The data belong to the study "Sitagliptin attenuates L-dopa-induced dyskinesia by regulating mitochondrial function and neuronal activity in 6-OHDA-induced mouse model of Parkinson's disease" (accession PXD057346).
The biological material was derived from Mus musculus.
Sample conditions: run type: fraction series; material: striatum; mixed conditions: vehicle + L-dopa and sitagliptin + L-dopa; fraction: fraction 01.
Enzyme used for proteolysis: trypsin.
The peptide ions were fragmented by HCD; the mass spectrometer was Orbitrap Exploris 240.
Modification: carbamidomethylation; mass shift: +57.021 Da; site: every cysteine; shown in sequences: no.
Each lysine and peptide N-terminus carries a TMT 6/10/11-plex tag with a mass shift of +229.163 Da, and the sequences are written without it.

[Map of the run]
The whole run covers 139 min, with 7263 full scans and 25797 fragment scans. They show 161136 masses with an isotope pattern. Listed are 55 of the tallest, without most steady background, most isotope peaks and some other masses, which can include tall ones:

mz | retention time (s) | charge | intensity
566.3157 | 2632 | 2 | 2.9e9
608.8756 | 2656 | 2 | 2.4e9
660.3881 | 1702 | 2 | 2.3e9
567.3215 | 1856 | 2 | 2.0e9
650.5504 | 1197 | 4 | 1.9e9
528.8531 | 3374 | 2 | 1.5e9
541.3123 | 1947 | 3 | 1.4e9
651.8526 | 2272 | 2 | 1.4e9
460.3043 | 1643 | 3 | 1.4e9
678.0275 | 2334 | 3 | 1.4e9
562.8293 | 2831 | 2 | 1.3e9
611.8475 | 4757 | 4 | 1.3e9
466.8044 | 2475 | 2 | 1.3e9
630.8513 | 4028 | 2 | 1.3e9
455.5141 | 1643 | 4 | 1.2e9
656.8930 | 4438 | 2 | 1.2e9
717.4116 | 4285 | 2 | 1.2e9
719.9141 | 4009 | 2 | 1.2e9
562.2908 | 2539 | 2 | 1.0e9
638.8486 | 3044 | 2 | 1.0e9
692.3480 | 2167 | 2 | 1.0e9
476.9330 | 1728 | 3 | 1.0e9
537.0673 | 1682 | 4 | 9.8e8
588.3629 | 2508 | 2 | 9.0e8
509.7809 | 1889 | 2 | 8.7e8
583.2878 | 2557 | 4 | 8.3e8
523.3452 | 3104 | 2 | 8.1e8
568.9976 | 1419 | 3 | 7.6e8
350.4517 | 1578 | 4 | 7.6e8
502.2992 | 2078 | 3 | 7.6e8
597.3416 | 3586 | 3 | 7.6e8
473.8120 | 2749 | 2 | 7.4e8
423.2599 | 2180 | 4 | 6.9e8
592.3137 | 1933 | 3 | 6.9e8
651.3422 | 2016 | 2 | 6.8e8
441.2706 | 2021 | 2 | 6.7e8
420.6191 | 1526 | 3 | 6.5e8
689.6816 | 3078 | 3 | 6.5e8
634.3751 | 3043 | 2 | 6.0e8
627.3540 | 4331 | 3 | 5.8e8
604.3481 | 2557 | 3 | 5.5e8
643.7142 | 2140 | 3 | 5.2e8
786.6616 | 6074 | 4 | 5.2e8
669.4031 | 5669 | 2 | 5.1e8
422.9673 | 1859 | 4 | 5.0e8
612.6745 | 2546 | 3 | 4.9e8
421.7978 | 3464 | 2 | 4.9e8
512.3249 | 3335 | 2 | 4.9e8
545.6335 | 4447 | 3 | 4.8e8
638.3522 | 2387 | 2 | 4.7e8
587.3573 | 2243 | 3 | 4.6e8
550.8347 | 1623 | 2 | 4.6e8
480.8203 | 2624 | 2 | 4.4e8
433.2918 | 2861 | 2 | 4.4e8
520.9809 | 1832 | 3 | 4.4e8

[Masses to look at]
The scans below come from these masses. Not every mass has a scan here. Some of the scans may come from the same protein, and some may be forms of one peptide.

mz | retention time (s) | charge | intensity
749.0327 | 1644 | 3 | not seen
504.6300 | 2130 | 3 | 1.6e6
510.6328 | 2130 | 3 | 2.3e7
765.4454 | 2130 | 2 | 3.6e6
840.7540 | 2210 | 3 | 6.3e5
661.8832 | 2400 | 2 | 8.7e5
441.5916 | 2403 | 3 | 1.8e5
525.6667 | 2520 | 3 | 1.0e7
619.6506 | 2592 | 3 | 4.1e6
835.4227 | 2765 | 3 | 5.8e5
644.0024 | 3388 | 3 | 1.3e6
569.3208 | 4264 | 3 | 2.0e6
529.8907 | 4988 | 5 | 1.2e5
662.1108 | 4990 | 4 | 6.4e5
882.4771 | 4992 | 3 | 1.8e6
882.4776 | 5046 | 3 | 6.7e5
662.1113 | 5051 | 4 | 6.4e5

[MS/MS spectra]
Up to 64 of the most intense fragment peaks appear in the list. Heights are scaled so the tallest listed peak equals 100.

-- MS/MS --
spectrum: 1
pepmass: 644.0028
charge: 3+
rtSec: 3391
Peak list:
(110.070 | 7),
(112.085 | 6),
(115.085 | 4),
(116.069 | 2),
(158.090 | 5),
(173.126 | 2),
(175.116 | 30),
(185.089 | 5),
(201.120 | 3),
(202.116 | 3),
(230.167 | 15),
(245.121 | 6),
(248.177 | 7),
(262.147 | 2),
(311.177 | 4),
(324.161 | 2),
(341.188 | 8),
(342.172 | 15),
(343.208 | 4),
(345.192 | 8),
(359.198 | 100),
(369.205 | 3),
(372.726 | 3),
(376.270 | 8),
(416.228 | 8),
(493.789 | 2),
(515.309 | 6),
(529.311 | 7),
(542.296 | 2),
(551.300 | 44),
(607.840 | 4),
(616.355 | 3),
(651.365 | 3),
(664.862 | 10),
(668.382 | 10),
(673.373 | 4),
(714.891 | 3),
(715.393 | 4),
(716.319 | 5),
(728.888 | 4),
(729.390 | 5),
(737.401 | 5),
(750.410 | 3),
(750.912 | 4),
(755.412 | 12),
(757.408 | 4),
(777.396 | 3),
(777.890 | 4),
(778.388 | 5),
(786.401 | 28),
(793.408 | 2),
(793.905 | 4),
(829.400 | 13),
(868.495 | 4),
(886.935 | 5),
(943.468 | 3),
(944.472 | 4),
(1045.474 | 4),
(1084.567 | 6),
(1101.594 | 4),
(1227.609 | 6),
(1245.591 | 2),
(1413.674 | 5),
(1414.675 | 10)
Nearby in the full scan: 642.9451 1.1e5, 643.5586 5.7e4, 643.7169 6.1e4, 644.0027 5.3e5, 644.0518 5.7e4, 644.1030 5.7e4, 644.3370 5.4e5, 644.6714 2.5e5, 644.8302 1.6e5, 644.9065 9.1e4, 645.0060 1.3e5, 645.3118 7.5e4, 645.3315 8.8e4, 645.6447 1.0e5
Peptide: DALRSLTDLNQDPSR
Assignment confidence: firm, 99%
Close rivals: none
Interpreted peaks: 112.09: imm. R-NH3; 158.09: y1-NH3; 173.13: int SL-CO; 175.12: y1; 185.09: int PS; 201.12: int SL; 230.17: whole tag; 245.12: y2-NH3; 262.15: y2; 341.19: y3-H2O; 342.17: y3-NH3; 343.21: b4(2+); 345.19: b1; 359.20: y3; 416.23: b2; 493.79: b7(2+); 529.31: b3; 542.30: b8-H2O(2+); 551.30: b8(2+); 607.84: b9(2+); 664.86: b10(2+); 668.38: b4-NH3; 716.32: y6; 728.89: b11(2+); 729.39: b11(2+)+i; 755.41: b5-NH3; 777.40: b12-H2O(2+); 777.89: b12-NH3(2+); 778.39: b12-NH3(2+)+i; 786.40: b12(2+); 793.41: y14(2+); 829.40: y7; 868.50: b6-NH3; 1045.47: y9; 1084.57: b8-NH3; 1101.59: b8; 1245.59: y11

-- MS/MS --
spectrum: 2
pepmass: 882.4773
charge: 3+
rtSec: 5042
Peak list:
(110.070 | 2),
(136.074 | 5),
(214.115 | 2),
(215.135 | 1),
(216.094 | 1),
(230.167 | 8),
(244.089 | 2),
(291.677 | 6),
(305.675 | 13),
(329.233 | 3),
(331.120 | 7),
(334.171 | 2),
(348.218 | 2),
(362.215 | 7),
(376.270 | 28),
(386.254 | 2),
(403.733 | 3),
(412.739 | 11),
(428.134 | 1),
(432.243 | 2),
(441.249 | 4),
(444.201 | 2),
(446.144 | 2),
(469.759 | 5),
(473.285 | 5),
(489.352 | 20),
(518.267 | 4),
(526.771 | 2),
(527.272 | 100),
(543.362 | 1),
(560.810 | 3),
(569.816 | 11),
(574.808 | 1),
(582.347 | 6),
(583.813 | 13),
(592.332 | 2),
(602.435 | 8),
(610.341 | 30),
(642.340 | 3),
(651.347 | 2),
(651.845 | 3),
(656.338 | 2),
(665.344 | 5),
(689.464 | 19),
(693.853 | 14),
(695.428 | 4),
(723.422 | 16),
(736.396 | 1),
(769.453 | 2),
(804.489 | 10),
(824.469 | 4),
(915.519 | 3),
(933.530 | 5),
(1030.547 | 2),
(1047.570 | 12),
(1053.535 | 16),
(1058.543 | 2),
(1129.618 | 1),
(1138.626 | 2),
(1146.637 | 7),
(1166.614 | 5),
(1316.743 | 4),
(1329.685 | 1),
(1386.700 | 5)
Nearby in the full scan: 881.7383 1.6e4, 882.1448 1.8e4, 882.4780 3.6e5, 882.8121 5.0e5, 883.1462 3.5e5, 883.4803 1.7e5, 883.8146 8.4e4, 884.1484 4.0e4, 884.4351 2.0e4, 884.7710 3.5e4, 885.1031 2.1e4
Peptide: VGSHITGGDIYGIVNEN[+0.9840]SLIK
Assignment confidence: firm, 99%
Close rivals: none
Interpreted peaks: 110.07: imm. H; 136.07: imm. Y; 214.12: int VN; 215.14: int IT; 216.09: int TGG; 230.17: whole tag; 244.09: int NE; 305.68: b4(2+); 329.23: b1; 331.12: int TGGD; 334.17: int IYG; 362.22: b5(2+); 376.27: y1; 386.25: b2; 403.73: b6-H2O(2+); 412.74: b6(2+); 432.24: b7-H2O(2+); 441.25: b7(2+); 446.14: int NEN[+0.9840]S; 469.76: b8(2+); 473.29: b3; 489.35: y2; 518.27: b9-H2O(2+); 527.27: b9(2+); 574.81: b10-H2O(2+); 582.35: a4; 583.81: b10(2+); 592.33: b4-H2O; 602.44: y3; 610.34: b4; 656.34: b11-H2O(2+); 665.34: b11(2+); 689.46: y4; 693.85: b12(2+); 695.43: a5; 723.42: b5; 804.49: y5; 824.47: b6; 915.52: y6-H2O; 933.53: y6; 1030.55: y7-NH3; 1047.57: y7; 1053.54: b9; 1129.62: y8-NH3; 1138.63: a10; 1146.64: y8; 1166.61: b10; 1316.74: y10; 1329.69: b11; 1386.70: b12

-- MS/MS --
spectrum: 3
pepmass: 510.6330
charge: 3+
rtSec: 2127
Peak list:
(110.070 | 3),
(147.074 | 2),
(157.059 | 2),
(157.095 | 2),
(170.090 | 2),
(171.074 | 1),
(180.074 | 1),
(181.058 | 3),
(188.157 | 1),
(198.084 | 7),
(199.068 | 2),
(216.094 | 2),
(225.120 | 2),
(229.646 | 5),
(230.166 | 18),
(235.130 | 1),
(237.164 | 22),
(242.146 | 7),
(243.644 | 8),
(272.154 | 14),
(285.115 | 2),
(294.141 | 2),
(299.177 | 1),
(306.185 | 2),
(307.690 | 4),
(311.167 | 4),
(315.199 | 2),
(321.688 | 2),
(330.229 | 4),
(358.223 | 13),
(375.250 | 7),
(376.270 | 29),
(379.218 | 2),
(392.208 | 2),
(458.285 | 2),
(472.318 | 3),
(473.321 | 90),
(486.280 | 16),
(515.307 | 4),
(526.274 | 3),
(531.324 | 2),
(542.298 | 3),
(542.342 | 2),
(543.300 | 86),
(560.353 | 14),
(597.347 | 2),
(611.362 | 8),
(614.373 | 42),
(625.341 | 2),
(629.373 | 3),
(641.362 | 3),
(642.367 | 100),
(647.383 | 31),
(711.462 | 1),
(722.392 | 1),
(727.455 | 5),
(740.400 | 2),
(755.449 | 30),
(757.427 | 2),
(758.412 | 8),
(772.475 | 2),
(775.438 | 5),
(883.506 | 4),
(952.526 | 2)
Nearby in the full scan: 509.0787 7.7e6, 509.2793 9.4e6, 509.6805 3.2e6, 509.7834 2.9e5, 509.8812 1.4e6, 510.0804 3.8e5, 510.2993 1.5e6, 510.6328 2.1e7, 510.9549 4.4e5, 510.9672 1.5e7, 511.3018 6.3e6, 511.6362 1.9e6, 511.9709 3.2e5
Peptide: QQGVLQSSPK
Assignment confidence: firm, 99%
Close rivals: none
Interpreted peaks: 157.10: int GV; 198.08: int QS-H2O; 216.09: int QS; 230.17: whole tag; 237.16: y2(2+); 242.15: int LQ; 330.23: a1; 358.22: b1; 376.27: y1; 379.22: y5-H2O(2+); 458.29: a2; 473.32: y2; 486.28: b2; 515.31: a3; 526.27: b3-NH3; 542.34: y3-H2O; 543.30: b3; 560.35: y3; 614.37: a4; 625.34: b4-NH3; 629.37: y4-H2O; 642.37: b4; 647.38: y4; 727.46: a5; 755.45: b5; 757.43: y5-H2O; 758.41: y5-NH3; 775.44: y5; 883.51: b6; 952.53: b7-H2O

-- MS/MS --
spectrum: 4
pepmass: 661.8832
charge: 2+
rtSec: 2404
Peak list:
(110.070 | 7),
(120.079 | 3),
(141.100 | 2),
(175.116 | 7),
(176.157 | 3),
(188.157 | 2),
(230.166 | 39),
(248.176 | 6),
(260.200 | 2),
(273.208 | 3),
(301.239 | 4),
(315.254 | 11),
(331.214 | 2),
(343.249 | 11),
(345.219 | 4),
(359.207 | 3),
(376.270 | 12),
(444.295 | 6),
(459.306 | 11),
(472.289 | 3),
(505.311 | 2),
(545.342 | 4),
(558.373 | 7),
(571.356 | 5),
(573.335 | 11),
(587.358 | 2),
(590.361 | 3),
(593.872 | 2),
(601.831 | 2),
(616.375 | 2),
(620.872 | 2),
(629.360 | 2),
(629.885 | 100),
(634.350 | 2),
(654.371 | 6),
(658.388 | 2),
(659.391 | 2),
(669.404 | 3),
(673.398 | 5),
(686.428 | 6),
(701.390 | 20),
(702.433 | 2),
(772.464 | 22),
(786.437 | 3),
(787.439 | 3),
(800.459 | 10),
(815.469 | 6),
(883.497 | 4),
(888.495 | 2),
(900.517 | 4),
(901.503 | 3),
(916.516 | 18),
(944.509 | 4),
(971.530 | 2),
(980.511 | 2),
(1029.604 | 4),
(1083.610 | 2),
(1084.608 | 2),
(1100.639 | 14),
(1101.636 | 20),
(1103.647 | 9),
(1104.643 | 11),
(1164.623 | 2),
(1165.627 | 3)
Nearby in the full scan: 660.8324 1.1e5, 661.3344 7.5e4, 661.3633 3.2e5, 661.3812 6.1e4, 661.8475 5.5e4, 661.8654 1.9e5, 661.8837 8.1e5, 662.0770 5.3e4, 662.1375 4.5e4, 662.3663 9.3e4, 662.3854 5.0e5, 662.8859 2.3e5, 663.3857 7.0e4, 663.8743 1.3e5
Peptide: ITEQVM[+15.9949]K
Assignment confidence: firm, 99%
Close rivals: none
Interpreted peaks: 230.17: whole tag; 315.25: a1; 343.25: b1; 376.27: y1; 444.30: b2; 459.31: y2-CH4SO; 545.34: a3; 558.37: y3-CH4SO; 573.34: b3; 629.89: precursor-CH4SO(2+); 673.40: a4; 686.43: y4-CH4SO; 701.39: b4; 772.46: a5; 800.46: b5; 815.47: y5-CH4SO; 883.50: b6-CH4SO; 916.52: y6-CH4SO; 980.51: y6

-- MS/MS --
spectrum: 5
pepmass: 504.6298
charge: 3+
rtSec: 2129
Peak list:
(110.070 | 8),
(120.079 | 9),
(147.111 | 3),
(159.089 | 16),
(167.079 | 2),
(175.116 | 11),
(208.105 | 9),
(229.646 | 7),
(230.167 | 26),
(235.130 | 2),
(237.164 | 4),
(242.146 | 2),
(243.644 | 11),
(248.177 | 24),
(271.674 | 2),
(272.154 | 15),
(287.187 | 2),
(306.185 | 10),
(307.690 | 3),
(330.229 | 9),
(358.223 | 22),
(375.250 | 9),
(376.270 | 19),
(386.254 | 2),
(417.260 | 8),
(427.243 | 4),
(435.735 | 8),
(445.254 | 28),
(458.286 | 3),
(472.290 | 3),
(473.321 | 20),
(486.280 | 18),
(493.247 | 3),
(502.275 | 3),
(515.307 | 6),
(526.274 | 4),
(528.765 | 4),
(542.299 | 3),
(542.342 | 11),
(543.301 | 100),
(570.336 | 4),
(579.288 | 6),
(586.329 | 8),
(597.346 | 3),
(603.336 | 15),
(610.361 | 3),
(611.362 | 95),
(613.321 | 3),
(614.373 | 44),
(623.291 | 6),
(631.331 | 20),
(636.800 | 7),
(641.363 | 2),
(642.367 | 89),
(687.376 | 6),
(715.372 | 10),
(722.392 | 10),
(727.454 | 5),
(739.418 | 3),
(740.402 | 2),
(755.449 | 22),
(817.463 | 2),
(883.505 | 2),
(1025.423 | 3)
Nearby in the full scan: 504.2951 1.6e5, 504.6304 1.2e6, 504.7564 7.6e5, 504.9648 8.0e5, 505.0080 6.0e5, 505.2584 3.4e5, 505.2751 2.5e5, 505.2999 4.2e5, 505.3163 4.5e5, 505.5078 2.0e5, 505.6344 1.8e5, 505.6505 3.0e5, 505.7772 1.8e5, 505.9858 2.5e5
Compared with scan 3, this peptide measures about 18.01 Da lighter. The peaks in common include scan 3's b2, b3, b4, b5, b6, y1, y2 and y2(2+). Moved by the same mass: scan 3's y3 to 542.34.
Peptide: QQGVLQSS[-18.0106]PK
Assignment confidence: good, 85%
Close rivals: none
Interpreted peaks: 167.08: int S[-18.0106]P; 230.17: whole tag; 237.16: y2(2+); 242.15: int LQ; 271.67: y3(2+); 306.19: y4-H2O(2+); 330.23: a1; 358.22: b1; 376.27: y1; 427.24: y6-NH3(2+); 458.29: a2; 473.32: y2; 486.28: b2; 515.31: a3; 526.27: b3-NH3; 542.34: y3; 543.30: b3; 611.36: y4-H2O; 614.37: a4; 642.37: b4; 727.45: a5; 739.42: y5-H2O; 740.40: y5-NH3; 755.45: b5; 883.51: b6

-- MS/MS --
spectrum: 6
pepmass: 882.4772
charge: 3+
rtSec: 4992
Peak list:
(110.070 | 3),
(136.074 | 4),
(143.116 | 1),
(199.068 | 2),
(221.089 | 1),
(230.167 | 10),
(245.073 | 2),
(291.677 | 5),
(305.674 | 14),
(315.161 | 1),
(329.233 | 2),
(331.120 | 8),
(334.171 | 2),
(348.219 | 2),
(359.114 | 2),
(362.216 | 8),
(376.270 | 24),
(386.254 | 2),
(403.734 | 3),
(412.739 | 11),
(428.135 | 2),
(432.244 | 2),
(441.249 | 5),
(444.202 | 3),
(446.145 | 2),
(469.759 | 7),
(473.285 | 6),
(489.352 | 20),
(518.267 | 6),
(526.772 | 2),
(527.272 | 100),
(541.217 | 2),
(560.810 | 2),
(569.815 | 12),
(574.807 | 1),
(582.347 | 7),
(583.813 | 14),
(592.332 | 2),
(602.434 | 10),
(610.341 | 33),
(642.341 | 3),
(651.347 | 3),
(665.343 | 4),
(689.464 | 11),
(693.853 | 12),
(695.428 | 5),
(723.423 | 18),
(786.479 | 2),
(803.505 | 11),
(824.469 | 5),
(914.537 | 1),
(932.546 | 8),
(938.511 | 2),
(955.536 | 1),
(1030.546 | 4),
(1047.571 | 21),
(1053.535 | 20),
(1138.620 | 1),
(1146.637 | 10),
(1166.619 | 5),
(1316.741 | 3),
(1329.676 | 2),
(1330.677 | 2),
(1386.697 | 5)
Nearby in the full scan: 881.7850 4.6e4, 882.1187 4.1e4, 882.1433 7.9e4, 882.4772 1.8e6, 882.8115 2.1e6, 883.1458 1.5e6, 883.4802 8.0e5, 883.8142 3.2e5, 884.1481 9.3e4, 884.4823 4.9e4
Same precursor as scan 2. A modification may sit on another residue here, which would move the fragments between the two sites. Shared peaks include that scan's b12(2+), y1, y2, y3, y4, y7, y8 and y10.
Peptide: VGSHITGGDIYGIVN[+0.9840]ENSLIK
Assignment confidence: firm, 99%
Close rivals: none
Interpreted peaks: 110.07: imm. H; 136.07: imm. Y; 221.09: int YG; 230.17: whole tag; 245.07: int N[+0.9840]E; 305.67: b4(2+); 315.16: int NSL; 329.23: b1; 331.12: int ENS; 334.17: int IYG; 359.11: int N[+0.9840]EN; 362.22: b5(2+); 376.27: y1; 386.25: b2; 403.73: b6-H2O(2+); 412.74: b6(2+); 432.24: b7-H2O(2+); 441.25: b7(2+); 444.20: int ENSL; 446.15: int N[+0.9840]ENS; 469.76: b8(2+); 473.29: b3; 489.35: y2; 518.27: b9-H2O(2+); 527.27: b9(2+); 574.81: b10-H2O(2+); 582.35: a4; 583.81: b10(2+); 592.33: b4-H2O; 602.43: y3; 610.34: b4; 665.34: b11(2+); 689.46: y4; 693.85: b12(2+); 695.43: a5; 723.42: b5; 786.48: y5-NH3; 803.51: y5; 824.47: b6; 914.54: y6-H2O; 932.55: y6; 938.51: b8; 1030.55: y7-NH3; 1047.57: y7; 1053.54: b9; 1138.62: a10; 1146.64: y8; 1166.62: b10; 1316.74: y10; 1329.68: b11; 1330.68: b11+i; 1386.70: b12

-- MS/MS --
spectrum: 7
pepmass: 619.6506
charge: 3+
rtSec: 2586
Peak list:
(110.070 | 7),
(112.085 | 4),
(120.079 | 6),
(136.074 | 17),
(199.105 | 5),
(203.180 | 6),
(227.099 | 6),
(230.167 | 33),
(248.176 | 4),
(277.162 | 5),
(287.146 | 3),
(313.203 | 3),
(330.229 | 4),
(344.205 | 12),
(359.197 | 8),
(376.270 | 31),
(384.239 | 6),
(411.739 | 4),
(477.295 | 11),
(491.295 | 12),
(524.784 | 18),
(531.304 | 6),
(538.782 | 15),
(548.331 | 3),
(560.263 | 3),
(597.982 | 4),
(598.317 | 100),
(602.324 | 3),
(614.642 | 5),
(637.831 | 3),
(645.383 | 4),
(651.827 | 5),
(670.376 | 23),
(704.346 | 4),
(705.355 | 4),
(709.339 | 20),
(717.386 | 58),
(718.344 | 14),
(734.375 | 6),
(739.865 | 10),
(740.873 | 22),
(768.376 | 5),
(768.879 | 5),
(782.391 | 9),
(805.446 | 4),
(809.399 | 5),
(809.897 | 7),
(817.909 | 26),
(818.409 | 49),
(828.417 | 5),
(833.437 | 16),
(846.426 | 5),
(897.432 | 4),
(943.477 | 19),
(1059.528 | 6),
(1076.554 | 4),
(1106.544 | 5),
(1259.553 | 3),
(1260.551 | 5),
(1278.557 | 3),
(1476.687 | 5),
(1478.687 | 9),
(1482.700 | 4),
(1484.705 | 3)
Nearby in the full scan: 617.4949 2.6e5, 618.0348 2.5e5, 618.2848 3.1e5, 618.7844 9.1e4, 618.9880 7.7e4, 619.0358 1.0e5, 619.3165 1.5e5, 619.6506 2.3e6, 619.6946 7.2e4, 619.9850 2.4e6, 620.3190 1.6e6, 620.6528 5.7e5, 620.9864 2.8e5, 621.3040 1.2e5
Peptide: M[+15.9949]AFRYPEPEDK
Assignment confidence: firm, 99%
Close rivals: none
Interpreted peaks: 112.09: imm. R-NH3; 120.08: imm. F; 136.07: imm. Y; 230.17: whole tag; 359.20: y4(2+); 376.27: y1; 384.24: b2-CH4SO; 491.30: y2; 531.30: b3-CH4SO; 598.32: precursor-CH4SO(3+); 602.32: y3-H2O; 705.36: y9(2+); 717.39: y4; 734.38: b4-NH3; 740.87: y10(2+); 828.42: y5-H2O; 846.43: y5; 897.43: b5-NH3; 943.48: y6; 1076.55: b7-CH4SO; 1106.54: y7

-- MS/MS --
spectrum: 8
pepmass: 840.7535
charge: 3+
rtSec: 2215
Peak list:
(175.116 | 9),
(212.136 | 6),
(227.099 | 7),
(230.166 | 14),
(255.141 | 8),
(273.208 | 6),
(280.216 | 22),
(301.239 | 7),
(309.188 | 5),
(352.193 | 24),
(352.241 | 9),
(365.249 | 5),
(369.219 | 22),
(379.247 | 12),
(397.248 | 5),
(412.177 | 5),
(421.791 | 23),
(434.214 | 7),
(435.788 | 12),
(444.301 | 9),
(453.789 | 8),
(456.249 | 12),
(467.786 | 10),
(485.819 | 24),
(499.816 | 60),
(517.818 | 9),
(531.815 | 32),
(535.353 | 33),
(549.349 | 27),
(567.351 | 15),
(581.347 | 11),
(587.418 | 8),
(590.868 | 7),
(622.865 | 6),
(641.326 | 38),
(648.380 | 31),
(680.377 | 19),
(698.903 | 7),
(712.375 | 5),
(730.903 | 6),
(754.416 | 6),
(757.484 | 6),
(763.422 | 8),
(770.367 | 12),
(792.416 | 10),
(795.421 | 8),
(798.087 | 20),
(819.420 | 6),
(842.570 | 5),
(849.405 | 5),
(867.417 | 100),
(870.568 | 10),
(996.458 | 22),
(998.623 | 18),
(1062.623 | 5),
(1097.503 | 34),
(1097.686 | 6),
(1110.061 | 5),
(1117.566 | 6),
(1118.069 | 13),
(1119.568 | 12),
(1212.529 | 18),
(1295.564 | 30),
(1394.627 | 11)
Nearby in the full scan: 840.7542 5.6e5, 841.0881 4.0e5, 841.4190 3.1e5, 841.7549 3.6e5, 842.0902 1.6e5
Peptide: KM[+15.9949]SLQVM[+15.9949]DTEPEGQSPPR
Assignment confidence: firm, 99%
Close rivals: none
Interpreted peaks: 175.12: y1; 230.17: whole tag; 255.14: y2-NH3; 352.19: y3-NH3; 369.22: y3; 412.18: int PEGQ; 434.21: y8(2+); 456.25: y4; 467.79: b4(2+); 531.82: b5(2+); 581.35: b6(2+); 587.42: b1; 641.33: y6; 712.38: b8(2+); 757.48: b3-CH4SO; 770.37: y7; 819.42: precursor-CH4SO(3+); 849.41: y8-H2O; 867.42: y8; 870.57: b4-CH4SO; 996.46: y9; 998.62: b5-CH4SO; 1062.62: b5; 1097.50: y10; 1097.69: b6-CH4SO; 1212.53: y11; 1295.56: y12-CH4SO; 1394.63: y13-CH4SO

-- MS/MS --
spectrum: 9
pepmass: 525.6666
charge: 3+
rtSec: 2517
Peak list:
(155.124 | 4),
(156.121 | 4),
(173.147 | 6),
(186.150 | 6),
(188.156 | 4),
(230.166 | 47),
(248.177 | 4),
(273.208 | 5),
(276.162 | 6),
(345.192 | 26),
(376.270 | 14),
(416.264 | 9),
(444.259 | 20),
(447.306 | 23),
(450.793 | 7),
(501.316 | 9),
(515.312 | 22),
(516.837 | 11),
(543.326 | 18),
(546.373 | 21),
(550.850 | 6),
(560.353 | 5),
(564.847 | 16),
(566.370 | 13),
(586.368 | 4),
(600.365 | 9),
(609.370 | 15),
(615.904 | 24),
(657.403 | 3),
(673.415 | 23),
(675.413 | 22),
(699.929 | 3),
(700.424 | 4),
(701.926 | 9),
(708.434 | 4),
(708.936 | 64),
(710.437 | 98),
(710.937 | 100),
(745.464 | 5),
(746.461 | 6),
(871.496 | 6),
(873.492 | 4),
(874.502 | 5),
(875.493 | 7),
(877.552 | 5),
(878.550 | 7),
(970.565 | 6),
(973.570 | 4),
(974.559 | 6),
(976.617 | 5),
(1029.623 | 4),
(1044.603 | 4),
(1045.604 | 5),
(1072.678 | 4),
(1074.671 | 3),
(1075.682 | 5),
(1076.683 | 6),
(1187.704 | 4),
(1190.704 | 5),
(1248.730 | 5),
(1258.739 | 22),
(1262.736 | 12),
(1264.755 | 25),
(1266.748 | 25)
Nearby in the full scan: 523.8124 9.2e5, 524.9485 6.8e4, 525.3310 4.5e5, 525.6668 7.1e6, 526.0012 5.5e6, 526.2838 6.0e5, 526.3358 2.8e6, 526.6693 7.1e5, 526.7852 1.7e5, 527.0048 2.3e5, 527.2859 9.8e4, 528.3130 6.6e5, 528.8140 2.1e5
Peptide: DVVKEVAK
Assignment confidence: firm, 99%
Close rivals: none
Interpreted peaks: 230.17: whole tag; 345.19: b1; 376.27: y1; 416.26: a2; 444.26: b2; 447.31: y2; 450.79: b4(2+); 515.31: b5(2+); 516.84: y5(2+); 543.33: b3; 546.37: y3; 564.85: b6(2+); 566.37: y6(2+); 586.37: int VKE; 600.37: b7(2+); 615.90: y7(2+); 657.40: y4-H2O; 675.41: y4; 1029.62: b5

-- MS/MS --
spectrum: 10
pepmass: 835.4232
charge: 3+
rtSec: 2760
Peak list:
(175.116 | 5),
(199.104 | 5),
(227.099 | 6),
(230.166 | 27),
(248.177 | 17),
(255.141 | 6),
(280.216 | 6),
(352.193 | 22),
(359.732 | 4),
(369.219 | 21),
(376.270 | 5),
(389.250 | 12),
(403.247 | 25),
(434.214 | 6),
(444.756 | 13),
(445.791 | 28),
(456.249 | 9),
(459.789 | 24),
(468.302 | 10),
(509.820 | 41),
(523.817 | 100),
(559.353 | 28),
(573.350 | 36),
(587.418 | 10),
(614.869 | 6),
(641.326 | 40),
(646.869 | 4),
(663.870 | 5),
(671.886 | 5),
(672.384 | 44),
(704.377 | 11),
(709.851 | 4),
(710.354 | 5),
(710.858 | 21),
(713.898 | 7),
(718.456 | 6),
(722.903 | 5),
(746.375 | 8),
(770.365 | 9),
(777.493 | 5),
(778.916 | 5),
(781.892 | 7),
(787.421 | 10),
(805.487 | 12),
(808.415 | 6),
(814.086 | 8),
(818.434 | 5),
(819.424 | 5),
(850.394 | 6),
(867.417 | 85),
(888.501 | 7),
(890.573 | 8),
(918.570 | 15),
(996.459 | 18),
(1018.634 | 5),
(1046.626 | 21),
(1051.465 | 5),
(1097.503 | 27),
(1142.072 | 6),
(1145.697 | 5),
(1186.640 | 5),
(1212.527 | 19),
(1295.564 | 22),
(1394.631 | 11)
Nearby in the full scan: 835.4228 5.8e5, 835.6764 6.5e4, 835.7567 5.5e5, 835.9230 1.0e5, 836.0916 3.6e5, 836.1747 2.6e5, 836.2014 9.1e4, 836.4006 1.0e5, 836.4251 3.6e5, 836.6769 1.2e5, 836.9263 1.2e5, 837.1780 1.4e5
Against scan 8, the neutral mass is about 15.99 Da lighter. Shared peaks include that scan's y4, y6, y7, y8, y8(2+), y9, y10 and y11. Moved by the same mass, divided by the ion's charge: scan 8's b4(2+) to 459.79, b5 to 1046.63, b5(2+) to 523.82, b6(2+) to 573.35, b8(2+) to 704.38.
Peptide: KMSLQVM[+15.9949]DTEPEGQSPPR
Assignment confidence: firm, 99%
Close rivals: none
Interpreted peaks: 175.12: y1; 199.10: int EP-CO; 227.10: int EP; 230.17: whole tag; 255.14: y2-NH3; 352.19: y3-NH3; 359.73: b2(2+); 369.22: y3; 403.25: b3(2+); 434.21: y8(2+); 456.25: y4; 459.79: b4(2+); 523.82: b5(2+); 573.35: b6(2+); 587.42: b1; 641.33: y6; 646.87: b7(2+); 704.38: b8(2+); 718.46: b2; 770.37: y7; 777.49: a3; 805.49: b3; 814.09: precursor-CH4SO(3+); 819.42: b10(2+); 850.39: y15(2+); 867.42: y8; 890.57: a4; 918.57: b4; 996.46: y9; 1018.63: a5; 1046.63: b5; 1097.50: y10; 1145.70: b6; 1212.53: y11; 1295.56: y12-CH4SO; 1394.63: y13-CH4SO

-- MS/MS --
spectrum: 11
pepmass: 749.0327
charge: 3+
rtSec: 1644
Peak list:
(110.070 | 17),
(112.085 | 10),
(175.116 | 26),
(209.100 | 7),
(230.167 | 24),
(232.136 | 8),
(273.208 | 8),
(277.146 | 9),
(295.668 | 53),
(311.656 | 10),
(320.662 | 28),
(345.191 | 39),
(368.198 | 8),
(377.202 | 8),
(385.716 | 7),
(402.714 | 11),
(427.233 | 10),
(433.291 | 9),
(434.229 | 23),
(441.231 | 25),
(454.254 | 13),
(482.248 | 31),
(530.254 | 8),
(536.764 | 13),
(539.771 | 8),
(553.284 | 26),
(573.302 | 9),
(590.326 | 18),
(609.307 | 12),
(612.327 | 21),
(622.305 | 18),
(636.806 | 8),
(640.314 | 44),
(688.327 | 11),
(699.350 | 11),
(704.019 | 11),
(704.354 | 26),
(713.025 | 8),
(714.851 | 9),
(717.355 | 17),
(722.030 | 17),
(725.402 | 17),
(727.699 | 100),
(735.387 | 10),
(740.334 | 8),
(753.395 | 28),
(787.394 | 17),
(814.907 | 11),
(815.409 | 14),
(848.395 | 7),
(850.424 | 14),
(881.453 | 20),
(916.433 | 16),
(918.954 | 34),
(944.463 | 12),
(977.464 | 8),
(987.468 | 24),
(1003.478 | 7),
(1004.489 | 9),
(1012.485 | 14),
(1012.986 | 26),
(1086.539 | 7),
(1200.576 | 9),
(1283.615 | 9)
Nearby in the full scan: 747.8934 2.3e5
Peptide: DHASIQM[+15.9949]NVAEVDRTTGR
Assignment confidence: firm, 99%
Close rivals: none
Interpreted peaks: 110.07: imm. H; 112.09: imm. R-NH3; 175.12: y1; 209.10: int HA; 230.17: whole tag; 232.14: y2; 277.15: b3(2+); 295.67: y5(2+); 311.66: b4-H2O(2+); 320.66: b4(2+); 345.19: b1; 368.20: b5-H2O(2+); 377.20: b5(2+); 402.71: y7(2+); 434.23: y4; 441.23: b6(2+); 454.25: a2; 482.25: b2; 553.28: b3; 573.30: y5-NH3; 590.33: y5; 609.31: y11(2+); 622.31: b4-H2O; 640.31: b4; 688.33: y6-NH3; 725.40: a5; 727.70: precursor-CH4SO(3+); 735.39: b5-H2O; 753.40: b5; 787.39: y7-NH3; 881.45: b6; 916.43: y8-NH3; 987.47: y9-NH3; 1004.49: y9; 1086.54: y10-NH3; 1200.58: y11-NH3

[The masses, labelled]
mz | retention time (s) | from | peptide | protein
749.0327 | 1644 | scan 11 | DHASIQM[+15.9949]NVAEVDRTTGR | Rps21
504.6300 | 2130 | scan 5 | QQGVLQSS[-18.0106]PK | Plppr4
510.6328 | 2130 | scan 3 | QQGVLQSSPK | Plppr4
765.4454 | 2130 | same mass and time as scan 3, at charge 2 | QQGVLQSSPK | Plppr4
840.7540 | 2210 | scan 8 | KM[+15.9949]SLQVM[+15.9949]DTEPEGQSPPR | Plppr4
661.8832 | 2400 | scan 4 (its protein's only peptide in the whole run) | ITEQVM[+15.9949]K | Gpx7 (rests on one peptide)
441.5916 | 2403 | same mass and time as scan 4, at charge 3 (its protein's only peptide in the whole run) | ITEQVM[+15.9949]K | Gpx7 (rests on one peptide)
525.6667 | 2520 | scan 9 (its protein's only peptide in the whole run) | DVVKEVAK | Psma3 (rests on one peptide)
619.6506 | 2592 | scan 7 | M[+15.9949]AFRYPEPEDK | Me2
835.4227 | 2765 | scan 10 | KMSLQVM[+15.9949]DTEPEGQSPPR | Plppr4
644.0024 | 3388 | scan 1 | DALRSLTDLNQDPSR | Plppr4
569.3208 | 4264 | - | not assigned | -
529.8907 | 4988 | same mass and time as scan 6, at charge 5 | VGSHITGGDIYGIVN[+0.9840]ENSLIK | Atp6v1a
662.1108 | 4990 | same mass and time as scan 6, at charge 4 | VGSHITGGDIYGIVN[+0.9840]ENSLIK | Atp6v1a
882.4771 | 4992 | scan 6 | VGSHITGGDIYGIVN[+0.9840]ENSLIK | Atp6v1a
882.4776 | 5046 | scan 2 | VGSHITGGDIYGIVNEN[+0.9840]SLIK | Atp6v1a
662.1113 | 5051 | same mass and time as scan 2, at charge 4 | VGSHITGGDIYGIVNEN[+0.9840]SLIK | Atp6v1a

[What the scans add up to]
- Scans 1, 3, 5, 8 and 10: 3 peptides of Phospholipid phosphatase-related protein type 4 (Plppr4, Q7TME0). These scans cover residues 343-357, 460-477 and 587-596 of its 766 residues.